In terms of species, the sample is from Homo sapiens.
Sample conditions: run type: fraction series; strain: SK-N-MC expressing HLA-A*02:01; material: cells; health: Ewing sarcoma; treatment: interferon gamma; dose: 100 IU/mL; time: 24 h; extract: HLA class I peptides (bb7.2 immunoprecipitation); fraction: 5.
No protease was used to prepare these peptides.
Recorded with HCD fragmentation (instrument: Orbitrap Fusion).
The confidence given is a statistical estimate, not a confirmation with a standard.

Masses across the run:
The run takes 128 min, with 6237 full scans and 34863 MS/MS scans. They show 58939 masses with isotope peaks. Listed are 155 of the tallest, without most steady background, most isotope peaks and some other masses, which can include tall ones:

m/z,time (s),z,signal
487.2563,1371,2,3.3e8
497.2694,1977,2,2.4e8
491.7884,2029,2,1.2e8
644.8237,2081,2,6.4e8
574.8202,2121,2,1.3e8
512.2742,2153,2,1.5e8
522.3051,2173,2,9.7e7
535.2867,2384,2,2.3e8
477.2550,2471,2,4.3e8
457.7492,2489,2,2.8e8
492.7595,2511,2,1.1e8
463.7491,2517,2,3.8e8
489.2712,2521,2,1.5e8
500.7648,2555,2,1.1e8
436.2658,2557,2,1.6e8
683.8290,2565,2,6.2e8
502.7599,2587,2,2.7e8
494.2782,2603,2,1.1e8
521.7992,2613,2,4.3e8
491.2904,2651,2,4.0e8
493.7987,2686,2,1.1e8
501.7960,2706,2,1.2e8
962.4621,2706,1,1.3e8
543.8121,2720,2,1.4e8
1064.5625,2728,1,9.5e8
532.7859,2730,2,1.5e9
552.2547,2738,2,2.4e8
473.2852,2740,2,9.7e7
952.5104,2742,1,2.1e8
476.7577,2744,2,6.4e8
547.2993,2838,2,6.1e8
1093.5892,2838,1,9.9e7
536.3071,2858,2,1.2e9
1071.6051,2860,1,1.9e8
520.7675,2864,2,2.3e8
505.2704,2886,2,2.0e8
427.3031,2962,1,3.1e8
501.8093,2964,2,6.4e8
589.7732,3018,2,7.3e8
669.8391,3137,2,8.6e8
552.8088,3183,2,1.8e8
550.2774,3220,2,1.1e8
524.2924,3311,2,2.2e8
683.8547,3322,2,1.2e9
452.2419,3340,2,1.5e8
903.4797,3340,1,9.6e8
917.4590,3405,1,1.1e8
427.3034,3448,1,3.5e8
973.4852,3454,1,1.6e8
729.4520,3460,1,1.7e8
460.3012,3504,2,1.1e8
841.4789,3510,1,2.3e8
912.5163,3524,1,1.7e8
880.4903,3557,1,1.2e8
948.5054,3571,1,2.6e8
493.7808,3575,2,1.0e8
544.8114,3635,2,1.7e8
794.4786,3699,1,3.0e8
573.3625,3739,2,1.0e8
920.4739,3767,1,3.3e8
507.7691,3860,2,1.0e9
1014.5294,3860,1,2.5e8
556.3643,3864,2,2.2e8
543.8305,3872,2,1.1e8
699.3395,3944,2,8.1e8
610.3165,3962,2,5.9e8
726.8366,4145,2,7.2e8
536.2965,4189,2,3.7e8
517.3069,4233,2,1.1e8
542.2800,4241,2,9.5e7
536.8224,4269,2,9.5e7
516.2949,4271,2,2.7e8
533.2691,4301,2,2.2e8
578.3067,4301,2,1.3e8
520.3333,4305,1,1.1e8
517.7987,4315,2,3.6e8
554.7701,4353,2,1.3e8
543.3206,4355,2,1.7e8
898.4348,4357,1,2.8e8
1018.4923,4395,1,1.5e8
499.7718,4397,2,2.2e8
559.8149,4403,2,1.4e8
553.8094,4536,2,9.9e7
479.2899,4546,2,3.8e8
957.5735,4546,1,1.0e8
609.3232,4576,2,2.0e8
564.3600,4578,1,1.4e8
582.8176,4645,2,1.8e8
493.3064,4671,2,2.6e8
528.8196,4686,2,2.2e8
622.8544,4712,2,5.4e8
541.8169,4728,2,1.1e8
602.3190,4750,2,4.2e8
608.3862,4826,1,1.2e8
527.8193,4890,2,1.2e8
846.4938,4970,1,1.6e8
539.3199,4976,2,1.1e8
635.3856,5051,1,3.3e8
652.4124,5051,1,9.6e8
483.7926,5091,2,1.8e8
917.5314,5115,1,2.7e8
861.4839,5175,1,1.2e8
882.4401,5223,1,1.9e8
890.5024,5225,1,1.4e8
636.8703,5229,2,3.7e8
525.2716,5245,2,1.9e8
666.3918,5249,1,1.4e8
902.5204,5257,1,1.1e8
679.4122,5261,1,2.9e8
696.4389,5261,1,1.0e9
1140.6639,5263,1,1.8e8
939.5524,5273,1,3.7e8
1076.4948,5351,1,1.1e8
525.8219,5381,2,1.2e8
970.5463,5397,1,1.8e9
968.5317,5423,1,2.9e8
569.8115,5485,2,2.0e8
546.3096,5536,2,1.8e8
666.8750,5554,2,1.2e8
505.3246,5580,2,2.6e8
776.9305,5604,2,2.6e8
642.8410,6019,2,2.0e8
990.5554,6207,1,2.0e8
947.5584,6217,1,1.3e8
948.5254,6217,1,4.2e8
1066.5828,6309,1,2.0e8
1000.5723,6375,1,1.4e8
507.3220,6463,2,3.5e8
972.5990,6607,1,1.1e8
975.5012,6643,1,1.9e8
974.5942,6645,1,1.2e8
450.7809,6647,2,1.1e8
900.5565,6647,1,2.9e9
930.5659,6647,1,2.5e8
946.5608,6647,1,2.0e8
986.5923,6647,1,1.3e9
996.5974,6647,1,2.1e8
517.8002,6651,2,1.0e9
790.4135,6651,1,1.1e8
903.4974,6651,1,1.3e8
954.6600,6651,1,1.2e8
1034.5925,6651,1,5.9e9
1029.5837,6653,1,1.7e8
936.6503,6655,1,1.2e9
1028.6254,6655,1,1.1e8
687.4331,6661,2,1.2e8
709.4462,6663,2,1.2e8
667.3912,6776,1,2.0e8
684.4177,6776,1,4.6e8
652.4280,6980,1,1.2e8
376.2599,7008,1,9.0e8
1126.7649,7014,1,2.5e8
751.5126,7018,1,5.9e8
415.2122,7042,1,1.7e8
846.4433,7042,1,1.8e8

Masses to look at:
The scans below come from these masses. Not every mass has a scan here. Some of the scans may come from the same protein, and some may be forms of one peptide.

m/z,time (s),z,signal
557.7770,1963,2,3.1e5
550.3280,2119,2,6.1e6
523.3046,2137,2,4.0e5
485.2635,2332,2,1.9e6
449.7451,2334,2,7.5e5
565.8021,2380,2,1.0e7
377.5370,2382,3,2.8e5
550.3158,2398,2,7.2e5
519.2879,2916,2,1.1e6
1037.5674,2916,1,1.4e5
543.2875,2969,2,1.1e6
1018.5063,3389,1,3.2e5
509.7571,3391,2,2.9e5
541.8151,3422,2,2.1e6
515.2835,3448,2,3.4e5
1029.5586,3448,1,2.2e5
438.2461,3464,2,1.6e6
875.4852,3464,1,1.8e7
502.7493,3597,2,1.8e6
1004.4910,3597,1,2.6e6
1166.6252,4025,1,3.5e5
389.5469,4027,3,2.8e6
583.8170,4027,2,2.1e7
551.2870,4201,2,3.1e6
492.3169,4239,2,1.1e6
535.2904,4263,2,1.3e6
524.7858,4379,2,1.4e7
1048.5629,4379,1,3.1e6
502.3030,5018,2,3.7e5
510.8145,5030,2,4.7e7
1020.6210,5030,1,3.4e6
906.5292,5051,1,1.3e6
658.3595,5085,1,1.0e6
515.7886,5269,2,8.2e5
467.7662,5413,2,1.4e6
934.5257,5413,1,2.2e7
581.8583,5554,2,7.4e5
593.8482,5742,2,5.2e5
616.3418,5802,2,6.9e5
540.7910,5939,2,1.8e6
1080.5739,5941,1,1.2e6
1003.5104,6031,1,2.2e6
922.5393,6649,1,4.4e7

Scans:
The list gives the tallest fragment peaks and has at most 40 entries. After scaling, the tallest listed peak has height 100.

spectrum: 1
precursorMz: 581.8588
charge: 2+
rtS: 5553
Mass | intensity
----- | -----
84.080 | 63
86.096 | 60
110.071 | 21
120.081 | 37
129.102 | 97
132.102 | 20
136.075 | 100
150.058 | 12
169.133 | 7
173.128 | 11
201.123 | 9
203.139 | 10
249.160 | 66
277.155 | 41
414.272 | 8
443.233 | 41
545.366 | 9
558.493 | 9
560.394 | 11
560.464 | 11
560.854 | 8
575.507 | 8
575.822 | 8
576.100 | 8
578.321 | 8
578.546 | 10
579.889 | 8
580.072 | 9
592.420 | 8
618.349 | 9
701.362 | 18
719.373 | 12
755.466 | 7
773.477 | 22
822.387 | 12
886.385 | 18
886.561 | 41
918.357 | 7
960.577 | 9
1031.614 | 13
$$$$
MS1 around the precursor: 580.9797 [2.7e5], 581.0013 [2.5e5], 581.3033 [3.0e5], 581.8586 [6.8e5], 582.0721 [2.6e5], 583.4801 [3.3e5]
Top hit: YLIDIKTIAI (near certain)
Matched peaks: immonium K-NH3 84.080, immonium L/I 86.096, y1 132.102, immonium Y 136.075, y2 203.139, a2 249.160, b2 277.155, int. KTIA 414.272, y5 545.366, b5 618.349, y7-H2O 755.466, y7 773.477, y8 886.561, b8 960.577, b9 1031.614

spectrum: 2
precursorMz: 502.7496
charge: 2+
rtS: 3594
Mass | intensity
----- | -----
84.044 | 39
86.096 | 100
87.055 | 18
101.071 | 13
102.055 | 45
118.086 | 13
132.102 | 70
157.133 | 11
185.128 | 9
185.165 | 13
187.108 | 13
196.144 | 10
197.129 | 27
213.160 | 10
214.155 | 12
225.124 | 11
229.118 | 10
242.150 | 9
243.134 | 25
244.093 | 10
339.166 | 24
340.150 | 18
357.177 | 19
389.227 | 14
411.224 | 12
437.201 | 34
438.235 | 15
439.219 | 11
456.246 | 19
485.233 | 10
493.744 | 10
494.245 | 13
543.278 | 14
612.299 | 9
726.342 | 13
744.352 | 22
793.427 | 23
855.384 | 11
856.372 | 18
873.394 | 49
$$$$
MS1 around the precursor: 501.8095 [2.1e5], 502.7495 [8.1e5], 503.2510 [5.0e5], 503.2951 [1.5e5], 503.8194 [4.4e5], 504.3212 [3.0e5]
Top hit: QLDVSSNEL (near certain)
Matched peaks: immonium E-H2O 84.044, immonium L/I 86.096, immonium N 87.055, a1 101.071, immonium E 102.055, y1 132.102, int. VS 187.108, a2 214.155, b2-NH3 225.124, int. LD 229.118, b2 242.150, y2-H2O 243.134, int. NE 244.093, b3-H2O 339.166, b3-NH3 340.150, b3 357.177, b4-H2O 438.235, b4-NH3 439.219, b4 456.246, precursor-H2O++ 493.744, b5 543.278, b6-H2O 612.299, b7-H2O 726.342, b7 744.352, b8-H2O 855.384, b8-NH3 856.372, b8 873.394

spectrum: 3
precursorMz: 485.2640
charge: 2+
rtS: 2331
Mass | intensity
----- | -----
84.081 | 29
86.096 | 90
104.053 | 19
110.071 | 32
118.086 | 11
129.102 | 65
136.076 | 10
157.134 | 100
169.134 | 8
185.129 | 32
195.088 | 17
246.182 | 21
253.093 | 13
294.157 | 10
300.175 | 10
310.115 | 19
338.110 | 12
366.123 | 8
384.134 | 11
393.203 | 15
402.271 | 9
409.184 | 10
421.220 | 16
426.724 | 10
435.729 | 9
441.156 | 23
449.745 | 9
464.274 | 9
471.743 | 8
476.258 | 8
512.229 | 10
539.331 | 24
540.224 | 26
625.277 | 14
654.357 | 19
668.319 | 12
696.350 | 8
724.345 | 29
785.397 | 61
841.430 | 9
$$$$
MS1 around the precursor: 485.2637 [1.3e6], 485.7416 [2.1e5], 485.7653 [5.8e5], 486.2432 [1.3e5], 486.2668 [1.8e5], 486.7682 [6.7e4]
Top hit: ALMDHGVKV (near certain)
Matched peaks: immonium K-NH3 84.081, immonium L/I 86.096, immonium M 104.053, immonium H 110.071, y1 118.086, a2 157.134, b2 185.129, int. HG 195.088, y2 246.182, int. DH 253.093, int. HGV 294.157, int. DHG 310.115, int. MDH 384.134, y7++ 393.203, y4 402.271, int. DHGV 409.184, b8++ 426.724, int. MDHG 441.156, y8++ 449.745, precursor-H2O++ 476.258, y5 539.331, b6 625.277, y6 654.357, a7 696.350, b7 724.345, y7 785.397

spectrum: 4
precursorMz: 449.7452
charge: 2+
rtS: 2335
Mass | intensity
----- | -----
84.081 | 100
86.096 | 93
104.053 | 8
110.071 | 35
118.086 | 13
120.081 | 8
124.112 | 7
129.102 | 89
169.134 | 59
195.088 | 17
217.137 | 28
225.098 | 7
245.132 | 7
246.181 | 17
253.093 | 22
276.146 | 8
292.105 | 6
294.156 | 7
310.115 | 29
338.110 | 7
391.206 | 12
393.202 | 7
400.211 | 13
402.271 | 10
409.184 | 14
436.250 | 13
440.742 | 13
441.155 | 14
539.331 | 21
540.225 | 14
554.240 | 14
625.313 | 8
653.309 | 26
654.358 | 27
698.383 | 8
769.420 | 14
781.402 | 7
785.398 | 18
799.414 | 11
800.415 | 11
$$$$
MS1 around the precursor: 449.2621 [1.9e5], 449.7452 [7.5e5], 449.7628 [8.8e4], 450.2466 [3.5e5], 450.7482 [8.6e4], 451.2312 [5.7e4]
Compared with scan 3, this peptide measures about 71.04 Da lighter. The peaks in common include that scan's y1, y2, y4, y5, y6, y7 and y7++. Moved by the same mass, divided by the ion's charge: that scan's b6 to 554.240 (b5 here), b7 to 653.309 (b6 here), b8++ to 391.206 (b7++ here).
Top hit: LMDHGVKV (near certain)
Matched peaks: immonium K-NH3 84.081, immonium L/I 86.096, immonium M 104.053, immonium H 110.071, y1 118.086, int. HG 195.088, a2 217.137, int. DH-CO 225.098, b2 245.132, y2 246.181, int. DH 253.093, int. HGV 294.156, int. DHG 310.115, b7++ 391.206, y7++ 393.202, y4 402.271, int. DHGV 409.184, precursor-H2O++ 440.742, int. MDHG 441.155, y5 539.331, b5 554.240, a6 625.313, b6 653.309, y6 654.358, b7 781.402, y7 785.398

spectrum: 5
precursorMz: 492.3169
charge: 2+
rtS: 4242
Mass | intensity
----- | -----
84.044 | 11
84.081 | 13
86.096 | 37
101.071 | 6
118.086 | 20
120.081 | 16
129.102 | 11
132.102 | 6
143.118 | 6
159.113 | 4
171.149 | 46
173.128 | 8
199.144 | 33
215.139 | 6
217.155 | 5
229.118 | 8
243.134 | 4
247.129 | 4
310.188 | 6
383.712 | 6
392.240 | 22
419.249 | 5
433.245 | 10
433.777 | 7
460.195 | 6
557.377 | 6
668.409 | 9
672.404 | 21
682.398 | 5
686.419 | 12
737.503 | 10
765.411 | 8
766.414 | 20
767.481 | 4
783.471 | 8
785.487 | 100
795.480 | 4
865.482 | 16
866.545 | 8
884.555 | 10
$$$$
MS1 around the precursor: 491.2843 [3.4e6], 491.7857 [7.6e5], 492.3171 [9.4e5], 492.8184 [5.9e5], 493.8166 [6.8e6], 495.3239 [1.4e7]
Top hit: VVLGRVLEV (near certain)
Matched peaks: immonium E-H2O 84.044, immonium L/I 86.096, y1 118.086, a2 171.149, b2 199.144, int. LE-CO 215.139, y2-H2O 229.118, int. LE 243.134, y2 247.129, b8++ 433.777, y6 672.404, b7 737.503, y7-H2O 767.481, y7 785.487, b8 866.545, y8 884.555

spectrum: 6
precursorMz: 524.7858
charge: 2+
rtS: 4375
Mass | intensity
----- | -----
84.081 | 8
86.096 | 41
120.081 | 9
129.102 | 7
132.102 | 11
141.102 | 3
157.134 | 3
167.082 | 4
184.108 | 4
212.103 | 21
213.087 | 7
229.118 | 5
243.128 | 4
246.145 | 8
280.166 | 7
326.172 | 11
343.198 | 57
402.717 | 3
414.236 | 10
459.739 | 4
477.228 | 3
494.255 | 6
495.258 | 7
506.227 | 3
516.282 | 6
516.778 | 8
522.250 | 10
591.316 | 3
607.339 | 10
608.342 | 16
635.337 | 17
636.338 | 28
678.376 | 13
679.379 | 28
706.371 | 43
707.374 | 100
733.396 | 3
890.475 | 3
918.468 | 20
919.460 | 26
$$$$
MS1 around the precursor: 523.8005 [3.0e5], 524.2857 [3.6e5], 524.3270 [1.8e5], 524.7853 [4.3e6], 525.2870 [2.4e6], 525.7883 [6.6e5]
Top hit: RMSFIAPNL (near certain)
Matched peaks: immonium L/I 86.096, immonium F 120.081, y1 132.102, y2-NH3 229.118, y2 246.145, y3-NH3 326.172, y3 343.198, y4 414.236, a4 494.255, b4 522.250, a5 607.339, b5 635.337, a6 678.376, b6 706.371

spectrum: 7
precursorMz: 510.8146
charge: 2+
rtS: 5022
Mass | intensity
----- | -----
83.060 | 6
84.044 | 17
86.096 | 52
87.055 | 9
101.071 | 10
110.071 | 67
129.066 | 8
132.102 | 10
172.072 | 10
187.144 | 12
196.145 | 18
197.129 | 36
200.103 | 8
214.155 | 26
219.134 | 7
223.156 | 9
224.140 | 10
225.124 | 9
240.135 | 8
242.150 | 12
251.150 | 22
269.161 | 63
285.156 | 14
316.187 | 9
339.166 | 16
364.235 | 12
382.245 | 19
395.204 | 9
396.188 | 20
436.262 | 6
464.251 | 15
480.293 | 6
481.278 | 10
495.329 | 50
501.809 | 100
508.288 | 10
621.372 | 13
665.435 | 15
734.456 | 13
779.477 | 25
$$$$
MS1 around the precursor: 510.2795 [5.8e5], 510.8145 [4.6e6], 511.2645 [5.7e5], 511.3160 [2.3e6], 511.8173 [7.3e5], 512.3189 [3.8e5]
Top hit: QLNGILLHL (near certain)
Matched peaks: immonium Q-NH3 84.044, immonium L/I 86.096, immonium N 87.055, a1 101.071, immonium H 110.071, y1 132.102, int. NG 172.072, a2 214.155, b2-H2O 224.140, b2-NH3 225.124, b2 242.150, y2-H2O 251.150, y2 269.161, int. LNG 285.156, b3-NH3 339.166, y3-H2O 364.235, y3 382.245, b4-H2O 395.204, b4-NH3 396.188, b8-H2O++ 436.262, y4 495.329, precursor-H2O++ 501.809, b5-H2O 508.288, b6-H2O 621.372, y6 665.435, b7-H2O 734.456, y7 779.477

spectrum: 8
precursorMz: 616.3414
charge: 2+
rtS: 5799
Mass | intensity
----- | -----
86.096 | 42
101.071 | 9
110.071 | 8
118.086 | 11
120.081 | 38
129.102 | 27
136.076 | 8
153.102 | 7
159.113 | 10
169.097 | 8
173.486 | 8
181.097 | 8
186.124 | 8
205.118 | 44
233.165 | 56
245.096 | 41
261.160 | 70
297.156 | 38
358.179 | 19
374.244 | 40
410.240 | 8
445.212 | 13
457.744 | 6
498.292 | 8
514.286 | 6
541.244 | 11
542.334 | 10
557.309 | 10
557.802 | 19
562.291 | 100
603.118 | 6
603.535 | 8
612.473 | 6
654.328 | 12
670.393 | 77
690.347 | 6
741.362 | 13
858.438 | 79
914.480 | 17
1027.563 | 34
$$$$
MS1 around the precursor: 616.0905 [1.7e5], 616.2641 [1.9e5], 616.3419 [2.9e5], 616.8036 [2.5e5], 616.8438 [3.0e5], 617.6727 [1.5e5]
Top hit: FLLPAQPM[Oxidation]ISV (near certain)
Matched peaks: immonium L/I 86.096, immonium Q 101.071, y1 118.086, immonium F 120.081, int. PA 169.097, y2 205.118, a2 233.165, int. PM[Oxidation] 245.096, b2 261.160, int. PAQ 297.156, int. PM[Oxidation]I 358.179, b3 374.244, int. LPAQ 410.240, int. PM[Oxidation]IS 445.212, y5-CH4SO 498.292, int. PAQPM[Oxidation] 541.244, b5 542.334, y5 562.291, int. PAQPM[Oxidation]I 654.328, b6 670.393, y6 690.347, y8 858.438, b8 914.480, b9 1027.563

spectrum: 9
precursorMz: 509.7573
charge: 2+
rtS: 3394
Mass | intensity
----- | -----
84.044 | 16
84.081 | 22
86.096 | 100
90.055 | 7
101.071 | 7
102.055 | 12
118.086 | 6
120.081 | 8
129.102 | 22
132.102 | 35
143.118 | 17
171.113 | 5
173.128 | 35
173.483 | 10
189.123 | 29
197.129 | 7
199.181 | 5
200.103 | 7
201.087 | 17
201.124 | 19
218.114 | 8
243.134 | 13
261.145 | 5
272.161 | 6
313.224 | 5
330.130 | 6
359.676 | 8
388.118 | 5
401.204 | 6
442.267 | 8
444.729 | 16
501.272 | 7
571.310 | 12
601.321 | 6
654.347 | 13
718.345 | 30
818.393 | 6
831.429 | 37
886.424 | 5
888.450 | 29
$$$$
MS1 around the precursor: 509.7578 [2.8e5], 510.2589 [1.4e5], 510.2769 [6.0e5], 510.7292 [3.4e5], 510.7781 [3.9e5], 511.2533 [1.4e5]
Top hit: SLASLEAEQA (near certain)
Matched peaks: immonium E-H2O 84.044, immonium L/I 86.096, y1 90.055, immonium Q 101.071, immonium E 102.055, a2 173.128, y2-H2O 200.103, y2-NH3 201.087, b2 201.124, y2 218.114, b3 272.161, y3-NH3 330.130, int. ASLE 401.204, b6 601.321, b7-H2O 654.347, y8 818.393
Probable second peptide in the scan: KLAEEM[Oxidation]LGL, charge 2, m/z 510.28; its peaks: y1 132.102, y2 189.123, b3 313.224, b4 442.267, b5 571.310, b6 718.345, b7 831.429, b8 888.450

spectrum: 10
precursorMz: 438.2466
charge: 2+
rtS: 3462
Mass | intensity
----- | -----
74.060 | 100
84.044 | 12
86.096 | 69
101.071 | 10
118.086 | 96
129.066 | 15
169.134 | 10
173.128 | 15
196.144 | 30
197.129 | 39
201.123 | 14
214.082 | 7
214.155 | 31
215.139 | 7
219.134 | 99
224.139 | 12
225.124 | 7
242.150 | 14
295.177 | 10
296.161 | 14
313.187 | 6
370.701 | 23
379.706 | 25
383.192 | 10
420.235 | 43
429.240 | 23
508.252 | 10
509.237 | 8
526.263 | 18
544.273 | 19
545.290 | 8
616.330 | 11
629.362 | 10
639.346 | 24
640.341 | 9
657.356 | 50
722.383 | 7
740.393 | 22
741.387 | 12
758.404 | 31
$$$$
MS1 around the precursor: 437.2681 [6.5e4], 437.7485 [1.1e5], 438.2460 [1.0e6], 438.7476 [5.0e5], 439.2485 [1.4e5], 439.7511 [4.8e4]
Top hit: QIASSGLTV (near certain)
Matched peaks: immonium T 74.060, immonium Q-NH3 84.044, immonium L/I 86.096, a1 101.071, y1 118.086, int. LT-H2O 197.129, y2-H2O 201.123, a2 214.155, int. LT 215.139, y2 219.134, b2-H2O 224.139, b2-NH3 225.124, b2 242.150, b3-H2O 295.177, b3-NH3 296.161, b3 313.187, b4-NH3 383.192, precursor-H2O++ 429.240, b6-H2O 526.263, b6 544.273, y6-H2O 545.290, y7-H2O 616.330, a7 629.362, b7-H2O 639.346, b7 657.356, b8-H2O 740.393, b8 758.404

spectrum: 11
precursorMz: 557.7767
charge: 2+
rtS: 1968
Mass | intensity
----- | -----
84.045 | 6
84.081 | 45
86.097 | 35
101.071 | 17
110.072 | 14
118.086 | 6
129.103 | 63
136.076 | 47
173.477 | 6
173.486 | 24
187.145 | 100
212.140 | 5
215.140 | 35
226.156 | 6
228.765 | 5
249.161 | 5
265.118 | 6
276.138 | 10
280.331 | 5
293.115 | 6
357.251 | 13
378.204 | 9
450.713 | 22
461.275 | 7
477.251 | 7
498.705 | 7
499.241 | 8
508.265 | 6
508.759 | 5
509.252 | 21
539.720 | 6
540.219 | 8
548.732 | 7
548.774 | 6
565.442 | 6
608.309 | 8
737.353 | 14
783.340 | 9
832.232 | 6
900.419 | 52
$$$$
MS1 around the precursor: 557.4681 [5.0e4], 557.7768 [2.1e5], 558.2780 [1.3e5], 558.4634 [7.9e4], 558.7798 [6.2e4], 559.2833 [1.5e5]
Top hit: TLYEM[Oxidation]KSQV (near certain)
Matched peaks: immonium E-H2O 84.045, immonium K-NH3 84.081, immonium L/I 86.097, immonium Q 101.071, y1 118.086, immonium Y 136.076, a2 187.145, b2 215.140, int. YE-CO 265.118, int. M[Oxidation]K 276.138, int. YE 293.115, b3 378.204, y7++ 450.713, y4 461.275, b8++ 499.241, precursor-H2O++ 548.774, y5 608.309, y6 737.353, y7 900.419

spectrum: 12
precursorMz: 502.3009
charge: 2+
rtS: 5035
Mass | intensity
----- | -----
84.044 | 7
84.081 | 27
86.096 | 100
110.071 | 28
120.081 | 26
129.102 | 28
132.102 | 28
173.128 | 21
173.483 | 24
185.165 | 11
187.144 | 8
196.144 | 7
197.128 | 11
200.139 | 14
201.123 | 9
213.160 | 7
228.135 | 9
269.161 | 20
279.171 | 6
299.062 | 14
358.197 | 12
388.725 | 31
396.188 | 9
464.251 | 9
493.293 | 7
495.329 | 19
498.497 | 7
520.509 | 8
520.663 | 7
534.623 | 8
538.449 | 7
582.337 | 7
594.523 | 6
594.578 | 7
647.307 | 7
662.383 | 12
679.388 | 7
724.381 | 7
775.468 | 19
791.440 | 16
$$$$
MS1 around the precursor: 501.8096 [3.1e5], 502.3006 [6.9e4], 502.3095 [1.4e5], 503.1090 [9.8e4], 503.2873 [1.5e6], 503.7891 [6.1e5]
Against scan 7, this peptide measures about 17.03 Da lighter. Shared peaks include scan 7's y1, y2 and y4.
Top hit: [Gln->pyro-Glu]-QLNGILLHL (toss-up) / VPPGSAIIHI (long shot)
Matched peaks (best match): a1 84.044, immonium L/I 86.096, immonium H 110.071, y1 132.102, a2 197.128, y2 269.161, b4 396.188, precursor-H2O++ 493.293, y4 495.329

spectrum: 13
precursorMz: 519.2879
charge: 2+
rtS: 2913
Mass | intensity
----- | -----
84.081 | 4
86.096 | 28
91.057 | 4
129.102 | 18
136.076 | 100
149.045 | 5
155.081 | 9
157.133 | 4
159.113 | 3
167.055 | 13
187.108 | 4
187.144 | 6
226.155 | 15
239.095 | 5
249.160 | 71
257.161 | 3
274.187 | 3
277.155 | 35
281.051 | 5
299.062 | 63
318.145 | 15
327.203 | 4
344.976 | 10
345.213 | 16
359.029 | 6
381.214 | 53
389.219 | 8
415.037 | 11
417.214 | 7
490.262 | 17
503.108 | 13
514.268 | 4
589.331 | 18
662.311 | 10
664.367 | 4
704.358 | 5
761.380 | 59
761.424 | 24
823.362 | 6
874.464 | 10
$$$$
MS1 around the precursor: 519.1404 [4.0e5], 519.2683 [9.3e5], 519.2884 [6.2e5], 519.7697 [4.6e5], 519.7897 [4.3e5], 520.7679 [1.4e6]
Top hit: YLPGYVPKT (very likely)
Matched peaks: immonium K-NH3 84.081, immonium L/I 86.096, immonium Y 136.076, int. PG 155.081, int. PK 226.155, a2 249.160, b2 277.155, int. PGY 318.145, y3-H2O 327.203, y3 345.213, y7++ 381.214, int. PGYV 417.214, int. PGYVP 514.268, y5-H2O 589.331, y6 664.367, y7 761.424
Probable second peptide in the scan: YLGDVSERV, charge 2, m/z 519.27; its peaks: y2 274.187, y4 490.262, y6 704.358, y7 761.380, y8 874.464

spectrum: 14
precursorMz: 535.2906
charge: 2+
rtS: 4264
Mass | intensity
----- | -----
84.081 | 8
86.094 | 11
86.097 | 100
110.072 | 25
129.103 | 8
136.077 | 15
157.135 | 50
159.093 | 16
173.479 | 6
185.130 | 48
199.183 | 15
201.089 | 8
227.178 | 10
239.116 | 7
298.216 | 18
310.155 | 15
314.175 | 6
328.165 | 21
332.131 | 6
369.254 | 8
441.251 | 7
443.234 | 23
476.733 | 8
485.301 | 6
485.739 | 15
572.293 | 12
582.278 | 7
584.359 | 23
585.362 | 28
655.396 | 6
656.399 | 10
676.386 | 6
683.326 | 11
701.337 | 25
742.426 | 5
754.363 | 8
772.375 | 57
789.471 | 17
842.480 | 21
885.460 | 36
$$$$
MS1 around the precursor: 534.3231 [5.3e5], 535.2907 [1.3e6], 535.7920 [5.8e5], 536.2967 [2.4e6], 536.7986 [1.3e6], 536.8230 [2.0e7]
Top hit: ALIAEMIHTA (near certain)
Matched peaks: immonium L/I 86.097, immonium H 110.072, a2 157.135, b2 185.130, int. LI-CO 199.183, int. AE 201.089, int. LI 227.178, int. HT 239.116, b3 298.216, y3-H2O 310.155, int. IAE 314.175, y3 328.165, int. AEM 332.131, b4 369.254, y4 441.251, y8++ 443.234, y5 572.293, y6-H2O 683.326, y6 701.337, b7 742.426, y7-H2O 754.363, y7 772.375, y8 885.460

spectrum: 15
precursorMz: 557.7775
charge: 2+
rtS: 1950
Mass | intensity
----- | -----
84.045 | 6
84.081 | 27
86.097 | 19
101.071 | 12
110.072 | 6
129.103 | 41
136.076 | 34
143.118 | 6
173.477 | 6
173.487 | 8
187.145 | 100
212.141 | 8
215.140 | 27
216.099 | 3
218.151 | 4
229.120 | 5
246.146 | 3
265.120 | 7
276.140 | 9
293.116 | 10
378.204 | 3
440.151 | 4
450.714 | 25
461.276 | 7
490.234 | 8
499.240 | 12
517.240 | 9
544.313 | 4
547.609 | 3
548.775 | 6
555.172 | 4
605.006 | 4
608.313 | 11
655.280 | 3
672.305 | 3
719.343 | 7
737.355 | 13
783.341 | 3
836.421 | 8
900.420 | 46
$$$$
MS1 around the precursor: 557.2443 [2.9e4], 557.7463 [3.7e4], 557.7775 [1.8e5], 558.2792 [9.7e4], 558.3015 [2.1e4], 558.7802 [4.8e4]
Same precursor as scan 11 and at about the same time. Recurring here: scan 11's b2, b3, b8++, y4, y5, y6, y7 and y7++.
Top hit: TLYEM[Oxidation]KSQV (near certain)
Matched peaks: immonium E-H2O 84.045, immonium K-NH3 84.081, immonium L/I 86.097, immonium Q 101.071, immonium Y 136.076, a2 187.145, b2 215.140, int. SQ 216.099, y2-NH3 229.120, y2 246.146, int. YE-CO 265.120, int. M[Oxidation]K 276.140, int. YE 293.116, b3 378.204, int. YEM[Oxidation] 440.151, y7++ 450.714, y4 461.276, b8-H2O++ 490.234, b8++ 499.240, y5-CH4SO 544.313, precursor-H2O++ 548.775, y5 608.313, y6-H2O 719.343, y6 737.355, y7-CH4SO 836.421, y7 900.420

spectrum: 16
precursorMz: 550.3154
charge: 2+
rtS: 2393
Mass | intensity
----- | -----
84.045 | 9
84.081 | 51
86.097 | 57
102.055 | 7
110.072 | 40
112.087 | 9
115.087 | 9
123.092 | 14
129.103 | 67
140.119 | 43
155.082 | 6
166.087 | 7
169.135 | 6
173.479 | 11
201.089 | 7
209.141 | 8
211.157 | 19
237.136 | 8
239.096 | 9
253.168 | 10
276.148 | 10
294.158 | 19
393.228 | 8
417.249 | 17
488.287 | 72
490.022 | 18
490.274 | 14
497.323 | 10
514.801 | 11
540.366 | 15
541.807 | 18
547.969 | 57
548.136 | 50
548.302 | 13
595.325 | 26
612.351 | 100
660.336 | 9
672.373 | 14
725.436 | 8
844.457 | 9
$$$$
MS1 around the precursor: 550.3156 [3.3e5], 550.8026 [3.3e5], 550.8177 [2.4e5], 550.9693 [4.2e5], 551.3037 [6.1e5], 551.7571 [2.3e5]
Top hit: RVLQDLREA (near certain)
Matched peaks: immonium E-H2O 84.045, immonium L/I 86.097, immonium E 102.055, immonium R-NH3 112.087, y2-H2O 201.089, y4 488.287, b4 497.323, precursor-NH3++ 541.807, b5-NH3 595.325, b5 612.351, b6 725.436, y7 844.457

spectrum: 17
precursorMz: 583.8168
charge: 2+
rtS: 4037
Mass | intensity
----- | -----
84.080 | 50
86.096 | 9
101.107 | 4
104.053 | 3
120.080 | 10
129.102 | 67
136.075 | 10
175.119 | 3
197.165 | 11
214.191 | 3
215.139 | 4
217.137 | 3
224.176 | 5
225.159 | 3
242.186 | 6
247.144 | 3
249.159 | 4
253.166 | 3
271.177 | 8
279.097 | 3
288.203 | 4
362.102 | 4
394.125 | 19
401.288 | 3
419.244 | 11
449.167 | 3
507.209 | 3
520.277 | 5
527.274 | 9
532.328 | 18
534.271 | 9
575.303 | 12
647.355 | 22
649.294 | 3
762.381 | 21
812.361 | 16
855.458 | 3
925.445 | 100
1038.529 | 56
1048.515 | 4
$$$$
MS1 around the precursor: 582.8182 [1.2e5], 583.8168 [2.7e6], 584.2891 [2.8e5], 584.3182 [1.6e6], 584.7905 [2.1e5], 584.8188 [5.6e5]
Top hit: KLYDDMIRL (near certain)
Matched peaks: immonium K-NH3 84.080, immonium L/I 86.096, a1 101.107, immonium M 104.053, immonium Y 136.075, a2 214.191, b2-H2O 224.176, b2-NH3 225.159, b2 242.186, y2-NH3 271.177, int. YD 279.097, y2 288.203, int. DDM 362.102, int. YDD 394.125, y3 401.288, int. LYDD 507.209, b4 520.277, y4 532.328, precursor-NH3++ 575.303, y5 647.355, y6 762.381, y7 925.445, y8 1038.529

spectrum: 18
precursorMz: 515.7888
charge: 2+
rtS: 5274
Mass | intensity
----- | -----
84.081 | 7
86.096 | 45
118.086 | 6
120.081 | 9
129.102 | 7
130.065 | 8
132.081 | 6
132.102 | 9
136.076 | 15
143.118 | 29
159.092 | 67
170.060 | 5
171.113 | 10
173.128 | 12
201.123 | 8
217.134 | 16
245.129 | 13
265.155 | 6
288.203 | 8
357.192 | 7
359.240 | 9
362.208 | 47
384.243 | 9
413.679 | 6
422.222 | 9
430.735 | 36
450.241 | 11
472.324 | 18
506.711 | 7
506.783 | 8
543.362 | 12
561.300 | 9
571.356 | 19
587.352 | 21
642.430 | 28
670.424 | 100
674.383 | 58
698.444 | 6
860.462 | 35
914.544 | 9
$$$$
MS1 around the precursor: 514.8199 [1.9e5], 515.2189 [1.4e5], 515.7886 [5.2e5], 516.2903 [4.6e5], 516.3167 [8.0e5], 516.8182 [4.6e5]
Top hit: GLWSDALRI (near certain)
Matched peaks: immonium L/I 86.096, y1 132.102, a2 143.118, immonium W 159.092, b2 171.113, y2 288.203, b3 357.192, y7-NH3++ 422.222, y7++ 430.735, b8++ 450.241, y4 472.324, precursor-H2O++ 506.783, y5 587.352, y6 674.383, y7 860.462
Probable second peptide in the scan: RLTSLVPFV, charge 2, m/z 516.32; its peaks: y1 118.086, y2 265.155, y3 362.208, b5 571.356, b6 670.424, b8 914.544

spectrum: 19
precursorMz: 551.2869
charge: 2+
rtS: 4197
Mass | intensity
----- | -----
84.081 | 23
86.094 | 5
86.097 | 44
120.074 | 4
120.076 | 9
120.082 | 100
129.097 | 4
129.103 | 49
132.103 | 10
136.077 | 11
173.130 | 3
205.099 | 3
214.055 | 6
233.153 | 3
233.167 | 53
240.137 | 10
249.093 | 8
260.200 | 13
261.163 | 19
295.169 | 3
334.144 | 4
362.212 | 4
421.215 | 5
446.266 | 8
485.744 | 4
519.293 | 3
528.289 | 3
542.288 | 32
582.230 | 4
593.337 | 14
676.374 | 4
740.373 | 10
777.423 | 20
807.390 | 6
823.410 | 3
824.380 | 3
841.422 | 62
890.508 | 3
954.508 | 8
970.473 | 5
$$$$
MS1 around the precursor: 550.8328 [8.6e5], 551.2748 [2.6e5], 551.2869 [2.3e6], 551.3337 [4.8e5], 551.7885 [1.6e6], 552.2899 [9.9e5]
Top hit: FLTM[Oxidation]FGEKL (near certain)
Matched peaks: immonium K-NH3 84.081, immonium L/I 86.097, immonium F 120.082, y1 132.103, int. FG 205.099, a2 233.167, int. TM[Oxidation] 249.093, y2 260.200, b2 261.163, int. FGE 334.144, b3 362.212, y7++ 421.215, y4 446.266, b8++ 485.744, precursor-CH4SO++ 519.293, precursor-H2O++ 542.288, y5 593.337, y6-CH4SO 676.374, y6 740.373, y7-CH4SO 777.423, y7-H2O 823.410, b7-H2O 824.380, y7 841.422, y8-CH4SO 890.508, y8 954.508, b8 970.473

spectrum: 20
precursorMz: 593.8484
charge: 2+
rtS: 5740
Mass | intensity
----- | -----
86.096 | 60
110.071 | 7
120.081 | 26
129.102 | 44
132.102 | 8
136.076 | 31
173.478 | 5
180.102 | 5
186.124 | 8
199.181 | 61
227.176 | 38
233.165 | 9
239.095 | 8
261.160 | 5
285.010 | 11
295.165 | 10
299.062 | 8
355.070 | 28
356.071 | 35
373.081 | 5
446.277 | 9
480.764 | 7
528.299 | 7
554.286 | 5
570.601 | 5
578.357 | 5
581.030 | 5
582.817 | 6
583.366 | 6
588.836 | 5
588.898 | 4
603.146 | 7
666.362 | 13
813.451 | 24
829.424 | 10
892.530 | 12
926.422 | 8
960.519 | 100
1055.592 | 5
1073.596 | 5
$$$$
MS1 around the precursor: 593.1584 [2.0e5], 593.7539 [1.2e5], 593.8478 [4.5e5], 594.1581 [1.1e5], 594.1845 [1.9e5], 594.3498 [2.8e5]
Top hit: LLFGKIGYYL (near certain)
Matched peaks: immonium L/I 86.096, immonium F 120.081, y1 132.102, immonium Y 136.076, int. GK 186.124, a2 199.181, b2 227.176, int. LF-CO 233.165, int. LF 261.160, y2 295.165, int. LFGK 446.277, y8++ 480.764, b9++ 528.299, y7 813.451, b8 892.530, y8 960.519, b9 1055.592, y9 1073.596

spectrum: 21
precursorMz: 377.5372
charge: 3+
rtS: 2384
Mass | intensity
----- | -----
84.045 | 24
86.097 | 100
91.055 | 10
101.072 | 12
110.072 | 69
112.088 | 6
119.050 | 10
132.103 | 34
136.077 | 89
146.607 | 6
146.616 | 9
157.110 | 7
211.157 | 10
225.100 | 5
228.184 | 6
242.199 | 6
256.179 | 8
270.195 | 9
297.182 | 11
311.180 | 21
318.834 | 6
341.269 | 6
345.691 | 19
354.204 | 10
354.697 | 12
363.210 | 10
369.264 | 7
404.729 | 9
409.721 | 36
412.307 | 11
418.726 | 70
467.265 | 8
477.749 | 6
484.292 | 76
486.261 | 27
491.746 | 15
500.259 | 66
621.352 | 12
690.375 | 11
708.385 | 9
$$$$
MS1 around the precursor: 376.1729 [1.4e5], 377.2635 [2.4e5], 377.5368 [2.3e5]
Top hit: RVIDHSQYL (near certain)
Matched peaks: immonium Q-NH3 84.045, immonium L/I 86.097, immonium Q 101.072, immonium H 110.072, immonium R-NH3 112.088, y1 132.103, immonium Y 136.077, int. HS 225.100, a2 228.184, b2 256.179, b5++ 311.180, a3 341.269, b6-H2O++ 345.691, b6++ 354.697, b3 369.264, b7-H2O++ 409.721, b7++ 418.726, b4-NH3 467.265, b4 484.292, b8-NH3++ 491.746, b8++ 500.259, b5 621.352, b6-H2O 690.375, b6 708.385

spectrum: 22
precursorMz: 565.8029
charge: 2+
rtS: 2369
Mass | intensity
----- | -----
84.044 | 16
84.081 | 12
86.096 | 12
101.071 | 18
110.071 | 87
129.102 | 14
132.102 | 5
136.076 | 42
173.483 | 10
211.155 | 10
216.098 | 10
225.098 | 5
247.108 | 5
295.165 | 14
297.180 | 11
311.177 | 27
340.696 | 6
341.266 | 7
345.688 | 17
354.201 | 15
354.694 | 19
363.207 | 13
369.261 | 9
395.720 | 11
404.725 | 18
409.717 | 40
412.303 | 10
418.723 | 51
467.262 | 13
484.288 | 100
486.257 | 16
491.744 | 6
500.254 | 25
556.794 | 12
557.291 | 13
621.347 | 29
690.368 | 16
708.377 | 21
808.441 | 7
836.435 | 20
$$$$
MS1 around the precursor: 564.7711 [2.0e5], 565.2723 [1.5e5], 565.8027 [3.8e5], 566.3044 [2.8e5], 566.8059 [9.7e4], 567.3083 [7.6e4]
Same neutral mass as scan 21, at another charge and at about the same time. Shared peaks include scan 21's b4, b5, b5++, b6, b6++, b7++, b8++ and y1.
Top hit: RVIDHSQYL (near certain)
Matched peaks: immonium Q-NH3 84.044, immonium L/I 86.096, immonium Q 101.071, immonium H 110.071, y1 132.102, immonium Y 136.076, int. SQ 216.098, int. HS 225.098, y2 295.165, b5++ 311.177, a3 341.266, b6-H2O++ 345.688, b6++ 354.694, b3 369.261, b7-H2O++ 409.717, b7++ 418.723, b4-NH3 467.262, b4 484.288, b8-NH3++ 491.744, b8++ 500.254, precursor-H2O++ 556.794, precursor-NH3++ 557.291, b5 621.347, b6-H2O 690.368, b6 708.377, a7 808.441, b7 836.435

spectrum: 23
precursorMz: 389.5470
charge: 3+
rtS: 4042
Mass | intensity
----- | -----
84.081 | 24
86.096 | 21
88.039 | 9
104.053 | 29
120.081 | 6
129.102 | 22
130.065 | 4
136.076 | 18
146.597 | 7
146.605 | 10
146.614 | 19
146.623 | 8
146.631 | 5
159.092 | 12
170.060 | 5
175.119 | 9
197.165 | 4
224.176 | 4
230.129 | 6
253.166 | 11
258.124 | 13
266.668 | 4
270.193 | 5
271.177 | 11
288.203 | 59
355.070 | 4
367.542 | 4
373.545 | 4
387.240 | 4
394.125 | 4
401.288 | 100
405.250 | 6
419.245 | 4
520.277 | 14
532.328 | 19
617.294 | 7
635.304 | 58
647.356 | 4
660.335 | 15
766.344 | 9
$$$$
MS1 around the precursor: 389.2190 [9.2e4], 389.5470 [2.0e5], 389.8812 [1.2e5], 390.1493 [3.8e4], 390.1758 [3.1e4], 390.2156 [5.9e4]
Same neutral mass as scan 17, at another charge and at about the same time. The peaks in common include scan 17's b4, y2, y3, y4 and y5.
Top hit: KLYDDMIRL (near certain)
Matched peaks: immonium K-NH3 84.081, immonium L/I 86.096, immonium D 88.039, immonium M 104.053, immonium Y 136.076, b2-H2O 224.176, y4++ 266.668, y2-H2O 270.193, y2-NH3 271.177, y2 288.203, b3-H2O 387.240, int. YDD 394.125, y3 401.288, b3 405.250, b4 520.277, y4 532.328, b5-H2O 617.294, b5 635.304, y5 647.356, b6 766.344

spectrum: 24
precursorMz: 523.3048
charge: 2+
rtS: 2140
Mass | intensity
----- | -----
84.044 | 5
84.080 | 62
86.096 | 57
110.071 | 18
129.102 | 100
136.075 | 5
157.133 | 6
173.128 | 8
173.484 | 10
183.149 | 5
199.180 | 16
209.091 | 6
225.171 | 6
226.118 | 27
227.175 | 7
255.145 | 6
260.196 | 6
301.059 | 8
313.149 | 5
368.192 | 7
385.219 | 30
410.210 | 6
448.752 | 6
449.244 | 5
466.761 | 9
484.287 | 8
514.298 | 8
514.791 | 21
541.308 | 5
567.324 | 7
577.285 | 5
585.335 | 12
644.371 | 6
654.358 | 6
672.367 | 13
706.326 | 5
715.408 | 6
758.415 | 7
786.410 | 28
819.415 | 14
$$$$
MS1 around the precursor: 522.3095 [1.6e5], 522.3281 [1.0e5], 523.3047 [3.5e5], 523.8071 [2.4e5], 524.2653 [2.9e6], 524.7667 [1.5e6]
Top hit: RLDVTSNKL (near certain)
Matched peaks: immonium K-NH3 84.080, immonium L/I 86.096, y2 260.196, b3-NH3 368.192, b3 385.219, b8-H2O++ 448.752, b8-NH3++ 449.244, b4 484.287, precursor-H2O++ 514.298, precursor-NH3++ 514.791, b5-H2O 567.324, b5 585.335, a6 644.371, b6-H2O 654.358, b6 672.367, a7 758.415, b7 786.410

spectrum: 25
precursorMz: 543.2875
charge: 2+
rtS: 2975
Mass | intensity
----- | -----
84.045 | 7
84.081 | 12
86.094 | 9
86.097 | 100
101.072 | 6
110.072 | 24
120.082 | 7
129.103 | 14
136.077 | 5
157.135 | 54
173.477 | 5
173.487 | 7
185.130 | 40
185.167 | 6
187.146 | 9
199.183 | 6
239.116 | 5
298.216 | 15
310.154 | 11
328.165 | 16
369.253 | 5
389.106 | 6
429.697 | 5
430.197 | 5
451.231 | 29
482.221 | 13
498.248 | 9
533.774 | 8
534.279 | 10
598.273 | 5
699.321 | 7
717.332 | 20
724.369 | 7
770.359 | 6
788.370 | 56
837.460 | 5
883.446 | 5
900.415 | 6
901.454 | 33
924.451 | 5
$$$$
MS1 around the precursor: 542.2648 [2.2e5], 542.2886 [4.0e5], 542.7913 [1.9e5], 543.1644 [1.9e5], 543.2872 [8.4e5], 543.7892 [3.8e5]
Against scan 14, this peptide measures about 15.99 Da heavier. Recurring here: that scan's b2, b3, b4 and y3. Moved by the same mass, divided by the ion's charge: that scan's y6 to 717.332, y7 to 788.370, y8 to 901.454, y8++ to 451.231.
Top hit: ALIAEM[Oxidation]IHTA (very likely)
Matched peaks: immonium E-H2O 84.045, immonium L/I 86.097, immonium H 110.072, a2 157.135, b2 185.130, int. HT 239.116, b3 298.216, y3-H2O 310.154, y3 328.165, b4 369.253, y8++ 451.231, y6-H2O 699.321, y6 717.332, y7-CH4SO 724.369, y7-H2O 770.359, y7 788.370, y8-CH4SO 837.460, y8-H2O 883.446, y8 901.454

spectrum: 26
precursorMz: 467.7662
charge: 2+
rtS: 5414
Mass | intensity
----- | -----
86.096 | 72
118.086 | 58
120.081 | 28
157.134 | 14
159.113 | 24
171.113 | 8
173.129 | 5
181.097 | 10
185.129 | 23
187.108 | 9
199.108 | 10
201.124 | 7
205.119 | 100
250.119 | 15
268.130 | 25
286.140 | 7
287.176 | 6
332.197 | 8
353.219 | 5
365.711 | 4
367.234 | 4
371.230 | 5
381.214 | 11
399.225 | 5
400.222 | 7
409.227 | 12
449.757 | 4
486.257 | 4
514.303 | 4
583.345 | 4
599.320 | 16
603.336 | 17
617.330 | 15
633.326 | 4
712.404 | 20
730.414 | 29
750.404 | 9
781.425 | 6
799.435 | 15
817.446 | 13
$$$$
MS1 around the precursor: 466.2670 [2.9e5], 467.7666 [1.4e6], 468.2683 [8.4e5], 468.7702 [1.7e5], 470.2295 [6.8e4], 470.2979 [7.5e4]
Top hit: IAFPTSISV (near certain)
Matched peaks: immonium L/I 86.096, y1 118.086, immonium F 120.081, a2 157.134, int. PT-CO 171.113, int. SI-CO 173.129, int. PT-H2O 181.097, b2 185.129, y2-H2O 187.108, int. PT 199.108, int. SI 201.124, y2 205.119, int. PTS-H2O 268.130, int. PTS 286.140, b3 332.197, int. PTSI 399.225, int. PTSIS 486.257, b6-H2O 599.320, y6 603.336, b6 617.330, b7-H2O 712.404, b7 730.414, y7 750.404, b8-H2O 799.435, b8 817.446

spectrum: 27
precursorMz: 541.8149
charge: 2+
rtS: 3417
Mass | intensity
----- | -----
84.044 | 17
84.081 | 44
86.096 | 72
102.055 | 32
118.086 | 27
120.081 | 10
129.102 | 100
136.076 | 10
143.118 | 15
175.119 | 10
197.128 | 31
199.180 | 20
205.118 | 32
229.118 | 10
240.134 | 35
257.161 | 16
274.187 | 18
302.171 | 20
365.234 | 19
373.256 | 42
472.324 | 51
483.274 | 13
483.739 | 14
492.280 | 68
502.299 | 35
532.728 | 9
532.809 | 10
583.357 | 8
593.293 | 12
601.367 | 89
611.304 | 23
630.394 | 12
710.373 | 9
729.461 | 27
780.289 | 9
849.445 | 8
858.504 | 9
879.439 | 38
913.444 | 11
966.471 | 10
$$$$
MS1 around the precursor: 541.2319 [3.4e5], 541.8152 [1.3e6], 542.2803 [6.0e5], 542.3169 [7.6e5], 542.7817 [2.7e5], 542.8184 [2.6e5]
Top hit: [Gln->pyro-Glu]-QLEKEVVRV (near certain)
Matched peaks: a1 84.044, immonium K-NH3 84.081, immonium L/I 86.096, immonium E 102.055, y1 118.086, a2 197.128, int. EV 229.118, y2-NH3 257.161, y2 274.187, y6++ 365.234, y3 373.256, y4 472.324, b8++ 483.274, precursor-H2O++ 532.809, y5-H2O 583.357, b5-H2O 593.293, y5 601.367, b5 611.304, b6 710.373, y6 729.461, y7 858.504

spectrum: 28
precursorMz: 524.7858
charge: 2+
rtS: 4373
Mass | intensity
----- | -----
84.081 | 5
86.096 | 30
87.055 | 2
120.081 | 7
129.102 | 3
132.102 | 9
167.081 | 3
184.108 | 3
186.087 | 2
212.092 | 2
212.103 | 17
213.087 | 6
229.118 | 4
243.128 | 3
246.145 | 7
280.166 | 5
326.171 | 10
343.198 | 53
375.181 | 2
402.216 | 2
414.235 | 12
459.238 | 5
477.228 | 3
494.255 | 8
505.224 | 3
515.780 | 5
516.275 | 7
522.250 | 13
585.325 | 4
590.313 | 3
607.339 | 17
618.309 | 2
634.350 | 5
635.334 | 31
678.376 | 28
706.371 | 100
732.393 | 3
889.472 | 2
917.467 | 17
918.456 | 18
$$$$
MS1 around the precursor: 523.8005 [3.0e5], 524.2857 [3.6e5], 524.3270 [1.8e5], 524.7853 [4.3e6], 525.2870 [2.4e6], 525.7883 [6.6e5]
Same precursor as scan 6 and at about the same time. Recurring here: that scan's b4, b5, b6, y1, y2, y3 and y4.
Top hit: RMSFIAPNL (near certain)
Matched peaks: immonium L/I 86.096, immonium N 87.055, immonium F 120.081, y1 132.102, int. PN-CO 184.108, int. PN 212.103, y2-NH3 229.118, y2 246.145, y3-NH3 326.171, y3 343.198, b3 375.181, b7++ 402.216, y4 414.235, b8++ 459.238, a4 494.255, b4-NH3 505.224, precursor-H2O++ 515.780, precursor-NH3++ 516.275, b4 522.250, a5 607.339, b5-NH3 618.309, b5 635.334, a6 678.376, b6 706.371, a8 889.472, b8 917.467

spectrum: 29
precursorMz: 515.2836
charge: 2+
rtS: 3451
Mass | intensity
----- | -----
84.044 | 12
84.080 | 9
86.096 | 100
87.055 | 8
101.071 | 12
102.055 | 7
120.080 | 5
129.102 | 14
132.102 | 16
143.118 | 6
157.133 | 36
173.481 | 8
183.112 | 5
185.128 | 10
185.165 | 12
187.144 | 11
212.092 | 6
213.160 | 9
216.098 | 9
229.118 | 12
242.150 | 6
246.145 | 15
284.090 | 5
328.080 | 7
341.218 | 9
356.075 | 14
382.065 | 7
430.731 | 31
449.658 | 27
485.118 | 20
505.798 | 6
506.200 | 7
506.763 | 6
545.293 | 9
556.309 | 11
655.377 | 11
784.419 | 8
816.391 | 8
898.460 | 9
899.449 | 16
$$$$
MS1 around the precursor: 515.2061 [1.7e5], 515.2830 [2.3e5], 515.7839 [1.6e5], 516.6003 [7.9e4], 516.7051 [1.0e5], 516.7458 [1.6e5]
Top hit: VLQSQVENL (near certain)
Matched peaks: immonium E-H2O 84.044, immonium L/I 86.096, immonium N 87.055, immonium Q 101.071, immonium E 102.055, y1 132.102, a2 185.165, b2 213.160, int. QS 216.098, y2-NH3 229.118, int. LQ 242.150, y2 246.145, b3 341.218, b5 556.309, b6 655.377, b7 784.419, b8 898.460

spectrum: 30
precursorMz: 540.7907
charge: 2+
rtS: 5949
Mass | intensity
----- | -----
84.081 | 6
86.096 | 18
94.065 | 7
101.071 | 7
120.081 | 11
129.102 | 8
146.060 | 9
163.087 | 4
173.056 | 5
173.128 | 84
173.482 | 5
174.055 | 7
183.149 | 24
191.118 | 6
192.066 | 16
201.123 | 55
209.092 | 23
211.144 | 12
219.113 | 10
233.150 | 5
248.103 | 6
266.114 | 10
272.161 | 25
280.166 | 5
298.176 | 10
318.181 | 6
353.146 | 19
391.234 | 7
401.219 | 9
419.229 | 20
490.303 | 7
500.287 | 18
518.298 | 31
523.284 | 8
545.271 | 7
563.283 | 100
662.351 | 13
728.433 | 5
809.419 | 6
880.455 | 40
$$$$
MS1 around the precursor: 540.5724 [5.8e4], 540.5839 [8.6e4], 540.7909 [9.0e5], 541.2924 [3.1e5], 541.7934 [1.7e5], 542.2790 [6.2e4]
Top hit: TVFNTVWTL (near certain)
Matched peaks: immonium L/I 86.096, immonium F 120.081, a2 173.128, b2 201.123, y2 233.150, y3-H2O 401.219, y3 419.229, y4-H2O 500.287, y4 518.298, b5-H2O 545.271, b5 563.283, b6 662.351, y7 880.455

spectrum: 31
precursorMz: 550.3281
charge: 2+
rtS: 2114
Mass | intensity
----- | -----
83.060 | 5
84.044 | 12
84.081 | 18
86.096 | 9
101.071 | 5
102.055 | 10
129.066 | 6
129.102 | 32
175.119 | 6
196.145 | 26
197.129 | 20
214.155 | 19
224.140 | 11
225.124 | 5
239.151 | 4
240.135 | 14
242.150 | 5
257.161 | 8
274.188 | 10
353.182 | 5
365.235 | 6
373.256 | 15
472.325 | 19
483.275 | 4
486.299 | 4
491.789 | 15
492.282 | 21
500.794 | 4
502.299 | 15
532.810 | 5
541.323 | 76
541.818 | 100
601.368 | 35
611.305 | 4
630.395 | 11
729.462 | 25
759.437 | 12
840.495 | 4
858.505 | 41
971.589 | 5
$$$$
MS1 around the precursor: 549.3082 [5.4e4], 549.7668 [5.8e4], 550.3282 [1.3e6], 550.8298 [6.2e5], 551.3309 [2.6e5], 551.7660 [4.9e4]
Against scan 27, this peptide measures about 17.03 Da heavier. Recurring here: scan 27's y2, y3, y4, y5, y6, y6++ and y7. Moved by the same mass, divided by the ion's charge: scan 27's b8++ to 491.789.
Top hit: QLEKEVVRV (near certain)
Matched peaks: immonium E-H2O 84.044, immonium K-NH3 84.081, immonium L/I 86.096, a1 101.071, immonium E 102.055, a2 214.155, b2-H2O 224.140, b2-NH3 225.124, b2 242.150, y2-NH3 257.161, y2 274.188, b3-H2O 353.182, y6++ 365.235, y3 373.256, y4 472.325, b8-NH3++ 483.275, y8++ 486.299, b8++ 491.789, precursor-H2O++ 541.323, precursor-NH3++ 541.818, y5 601.368, b5-NH3 611.305, y6 729.462, y7-H2O 840.495, y7 858.505, y8 971.589

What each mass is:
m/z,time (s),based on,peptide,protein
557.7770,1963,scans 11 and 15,TLYEM[Oxidation]KSQV,TTC33
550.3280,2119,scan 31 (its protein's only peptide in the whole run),QLEKEVVRV,POU3F1 (or a close relative) (rests on one peptide)
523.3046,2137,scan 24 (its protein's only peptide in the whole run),RLDVTSNKL,LRFN5 (rests on one peptide)
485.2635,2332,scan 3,ALMDHGVKV,APPBP2
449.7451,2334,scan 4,LMDHGVKV,APPBP2
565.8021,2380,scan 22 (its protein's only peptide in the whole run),RVIDHSQYL,BTBD9 (rests on one peptide)
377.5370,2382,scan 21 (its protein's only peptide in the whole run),RVIDHSQYL,BTBD9 (rests on one peptide)
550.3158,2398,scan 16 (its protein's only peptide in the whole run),RVLQDLREA,RASA4 (or a close relative) (rests on one peptide)
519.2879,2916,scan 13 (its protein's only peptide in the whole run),YLPGYVPKT,MRPL21 (rests on one peptide)
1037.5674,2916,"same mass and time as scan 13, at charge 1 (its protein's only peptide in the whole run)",YLPGYVPKT,MRPL21 (rests on one peptide)
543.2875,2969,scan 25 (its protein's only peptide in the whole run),ALIAEM[Oxidation]IHTA,PDSS1 (rests on one peptide)
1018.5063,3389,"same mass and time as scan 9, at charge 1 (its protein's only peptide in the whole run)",SLASLEAEQA,FYCO1 (rests on one peptide)
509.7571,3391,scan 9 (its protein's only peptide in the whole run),SLASLEAEQA,FYCO1 (rests on one peptide)
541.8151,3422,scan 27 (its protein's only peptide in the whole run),[Gln->pyro-Glu]-QLEKEVVRV,POU3F1 (or a close relative) (rests on one peptide)
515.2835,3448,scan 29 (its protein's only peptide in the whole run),VLQSQVENL,MCM3AP (rests on one peptide)
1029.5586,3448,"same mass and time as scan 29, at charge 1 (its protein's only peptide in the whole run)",VLQSQVENL,MCM3AP (rests on one peptide)
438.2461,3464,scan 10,QIASSGLTV,KRT18 (or a close relative)
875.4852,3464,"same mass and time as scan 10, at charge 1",QIASSGLTV,KRT18 (or a close relative)
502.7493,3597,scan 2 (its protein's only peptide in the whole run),QLDVSSNEL,LRCH4 (rests on one peptide)
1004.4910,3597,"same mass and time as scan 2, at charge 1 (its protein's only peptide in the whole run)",QLDVSSNEL,LRCH4 (rests on one peptide)
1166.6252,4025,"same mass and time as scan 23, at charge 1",KLYDDMIRL,IFT172
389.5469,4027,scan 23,KLYDDMIRL,IFT172
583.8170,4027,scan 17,KLYDDMIRL,IFT172
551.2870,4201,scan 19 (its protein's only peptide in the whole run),FLTM[Oxidation]FGEKL,MYL9 (or a close relative) (rests on one peptide)
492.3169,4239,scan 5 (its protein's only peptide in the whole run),VVLGRVLEV,R3HDM2 (rests on one peptide)
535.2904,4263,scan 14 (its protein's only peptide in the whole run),ALIAEMIHTA,PDSS1 (rests on one peptide)
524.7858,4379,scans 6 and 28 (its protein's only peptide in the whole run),RMSFIAPNL,PRPF31 (rests on one peptide)
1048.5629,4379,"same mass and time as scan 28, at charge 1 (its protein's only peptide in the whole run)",RMSFIAPNL,PRPF31 (rests on one peptide)
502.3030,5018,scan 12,[Gln->pyro-Glu]-QLNGILLHL (uncertain),"KRT18 (or a close relative), if the peptide is right"
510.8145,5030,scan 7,QLNGILLHL,KRT18 (or a close relative)
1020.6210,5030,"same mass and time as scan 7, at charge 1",QLNGILLHL,KRT18 (or a close relative)
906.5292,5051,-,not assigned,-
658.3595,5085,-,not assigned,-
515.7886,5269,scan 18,GLWSDALRI,IFT172
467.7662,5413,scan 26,IAFPTSISV,PA2G4
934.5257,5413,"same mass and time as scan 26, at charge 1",IAFPTSISV,PA2G4
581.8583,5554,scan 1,YLIDIKTIAI,IFT172
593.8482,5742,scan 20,LLFGKIGYYL,YIF1B
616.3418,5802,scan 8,FLLPAQPM[Oxidation]ISV,KMO
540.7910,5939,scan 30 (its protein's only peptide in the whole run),TVFNTVWTL,PLA2G12B (rests on one peptide)
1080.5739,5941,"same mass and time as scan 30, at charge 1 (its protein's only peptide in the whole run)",TVFNTVWTL,PLA2G12B (rests on one peptide)
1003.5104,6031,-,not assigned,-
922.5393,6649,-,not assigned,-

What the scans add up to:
- Scans 1, 17, 18 and 23: 3 peptides of Intraflagellar transport protein 172 homolog (IFT172, Q9UG01). These scans cover residues 461-470, 1011-1019 and 1240-1248 of its 1749 residues.
- Scans 3 and 4: 2 peptides of Amyloid protein-binding protein 2 (APPBP2, Q92624). These scans cover residues 85-93 of its 585 residues.
- Scans 7 and 10: 2 peptides of Keratin, type I cytoskeletal 18 (KRT18, P05783). These scans cover residues 227-235 and 337-345 of its 430 residues. Scan 12 may belong here too.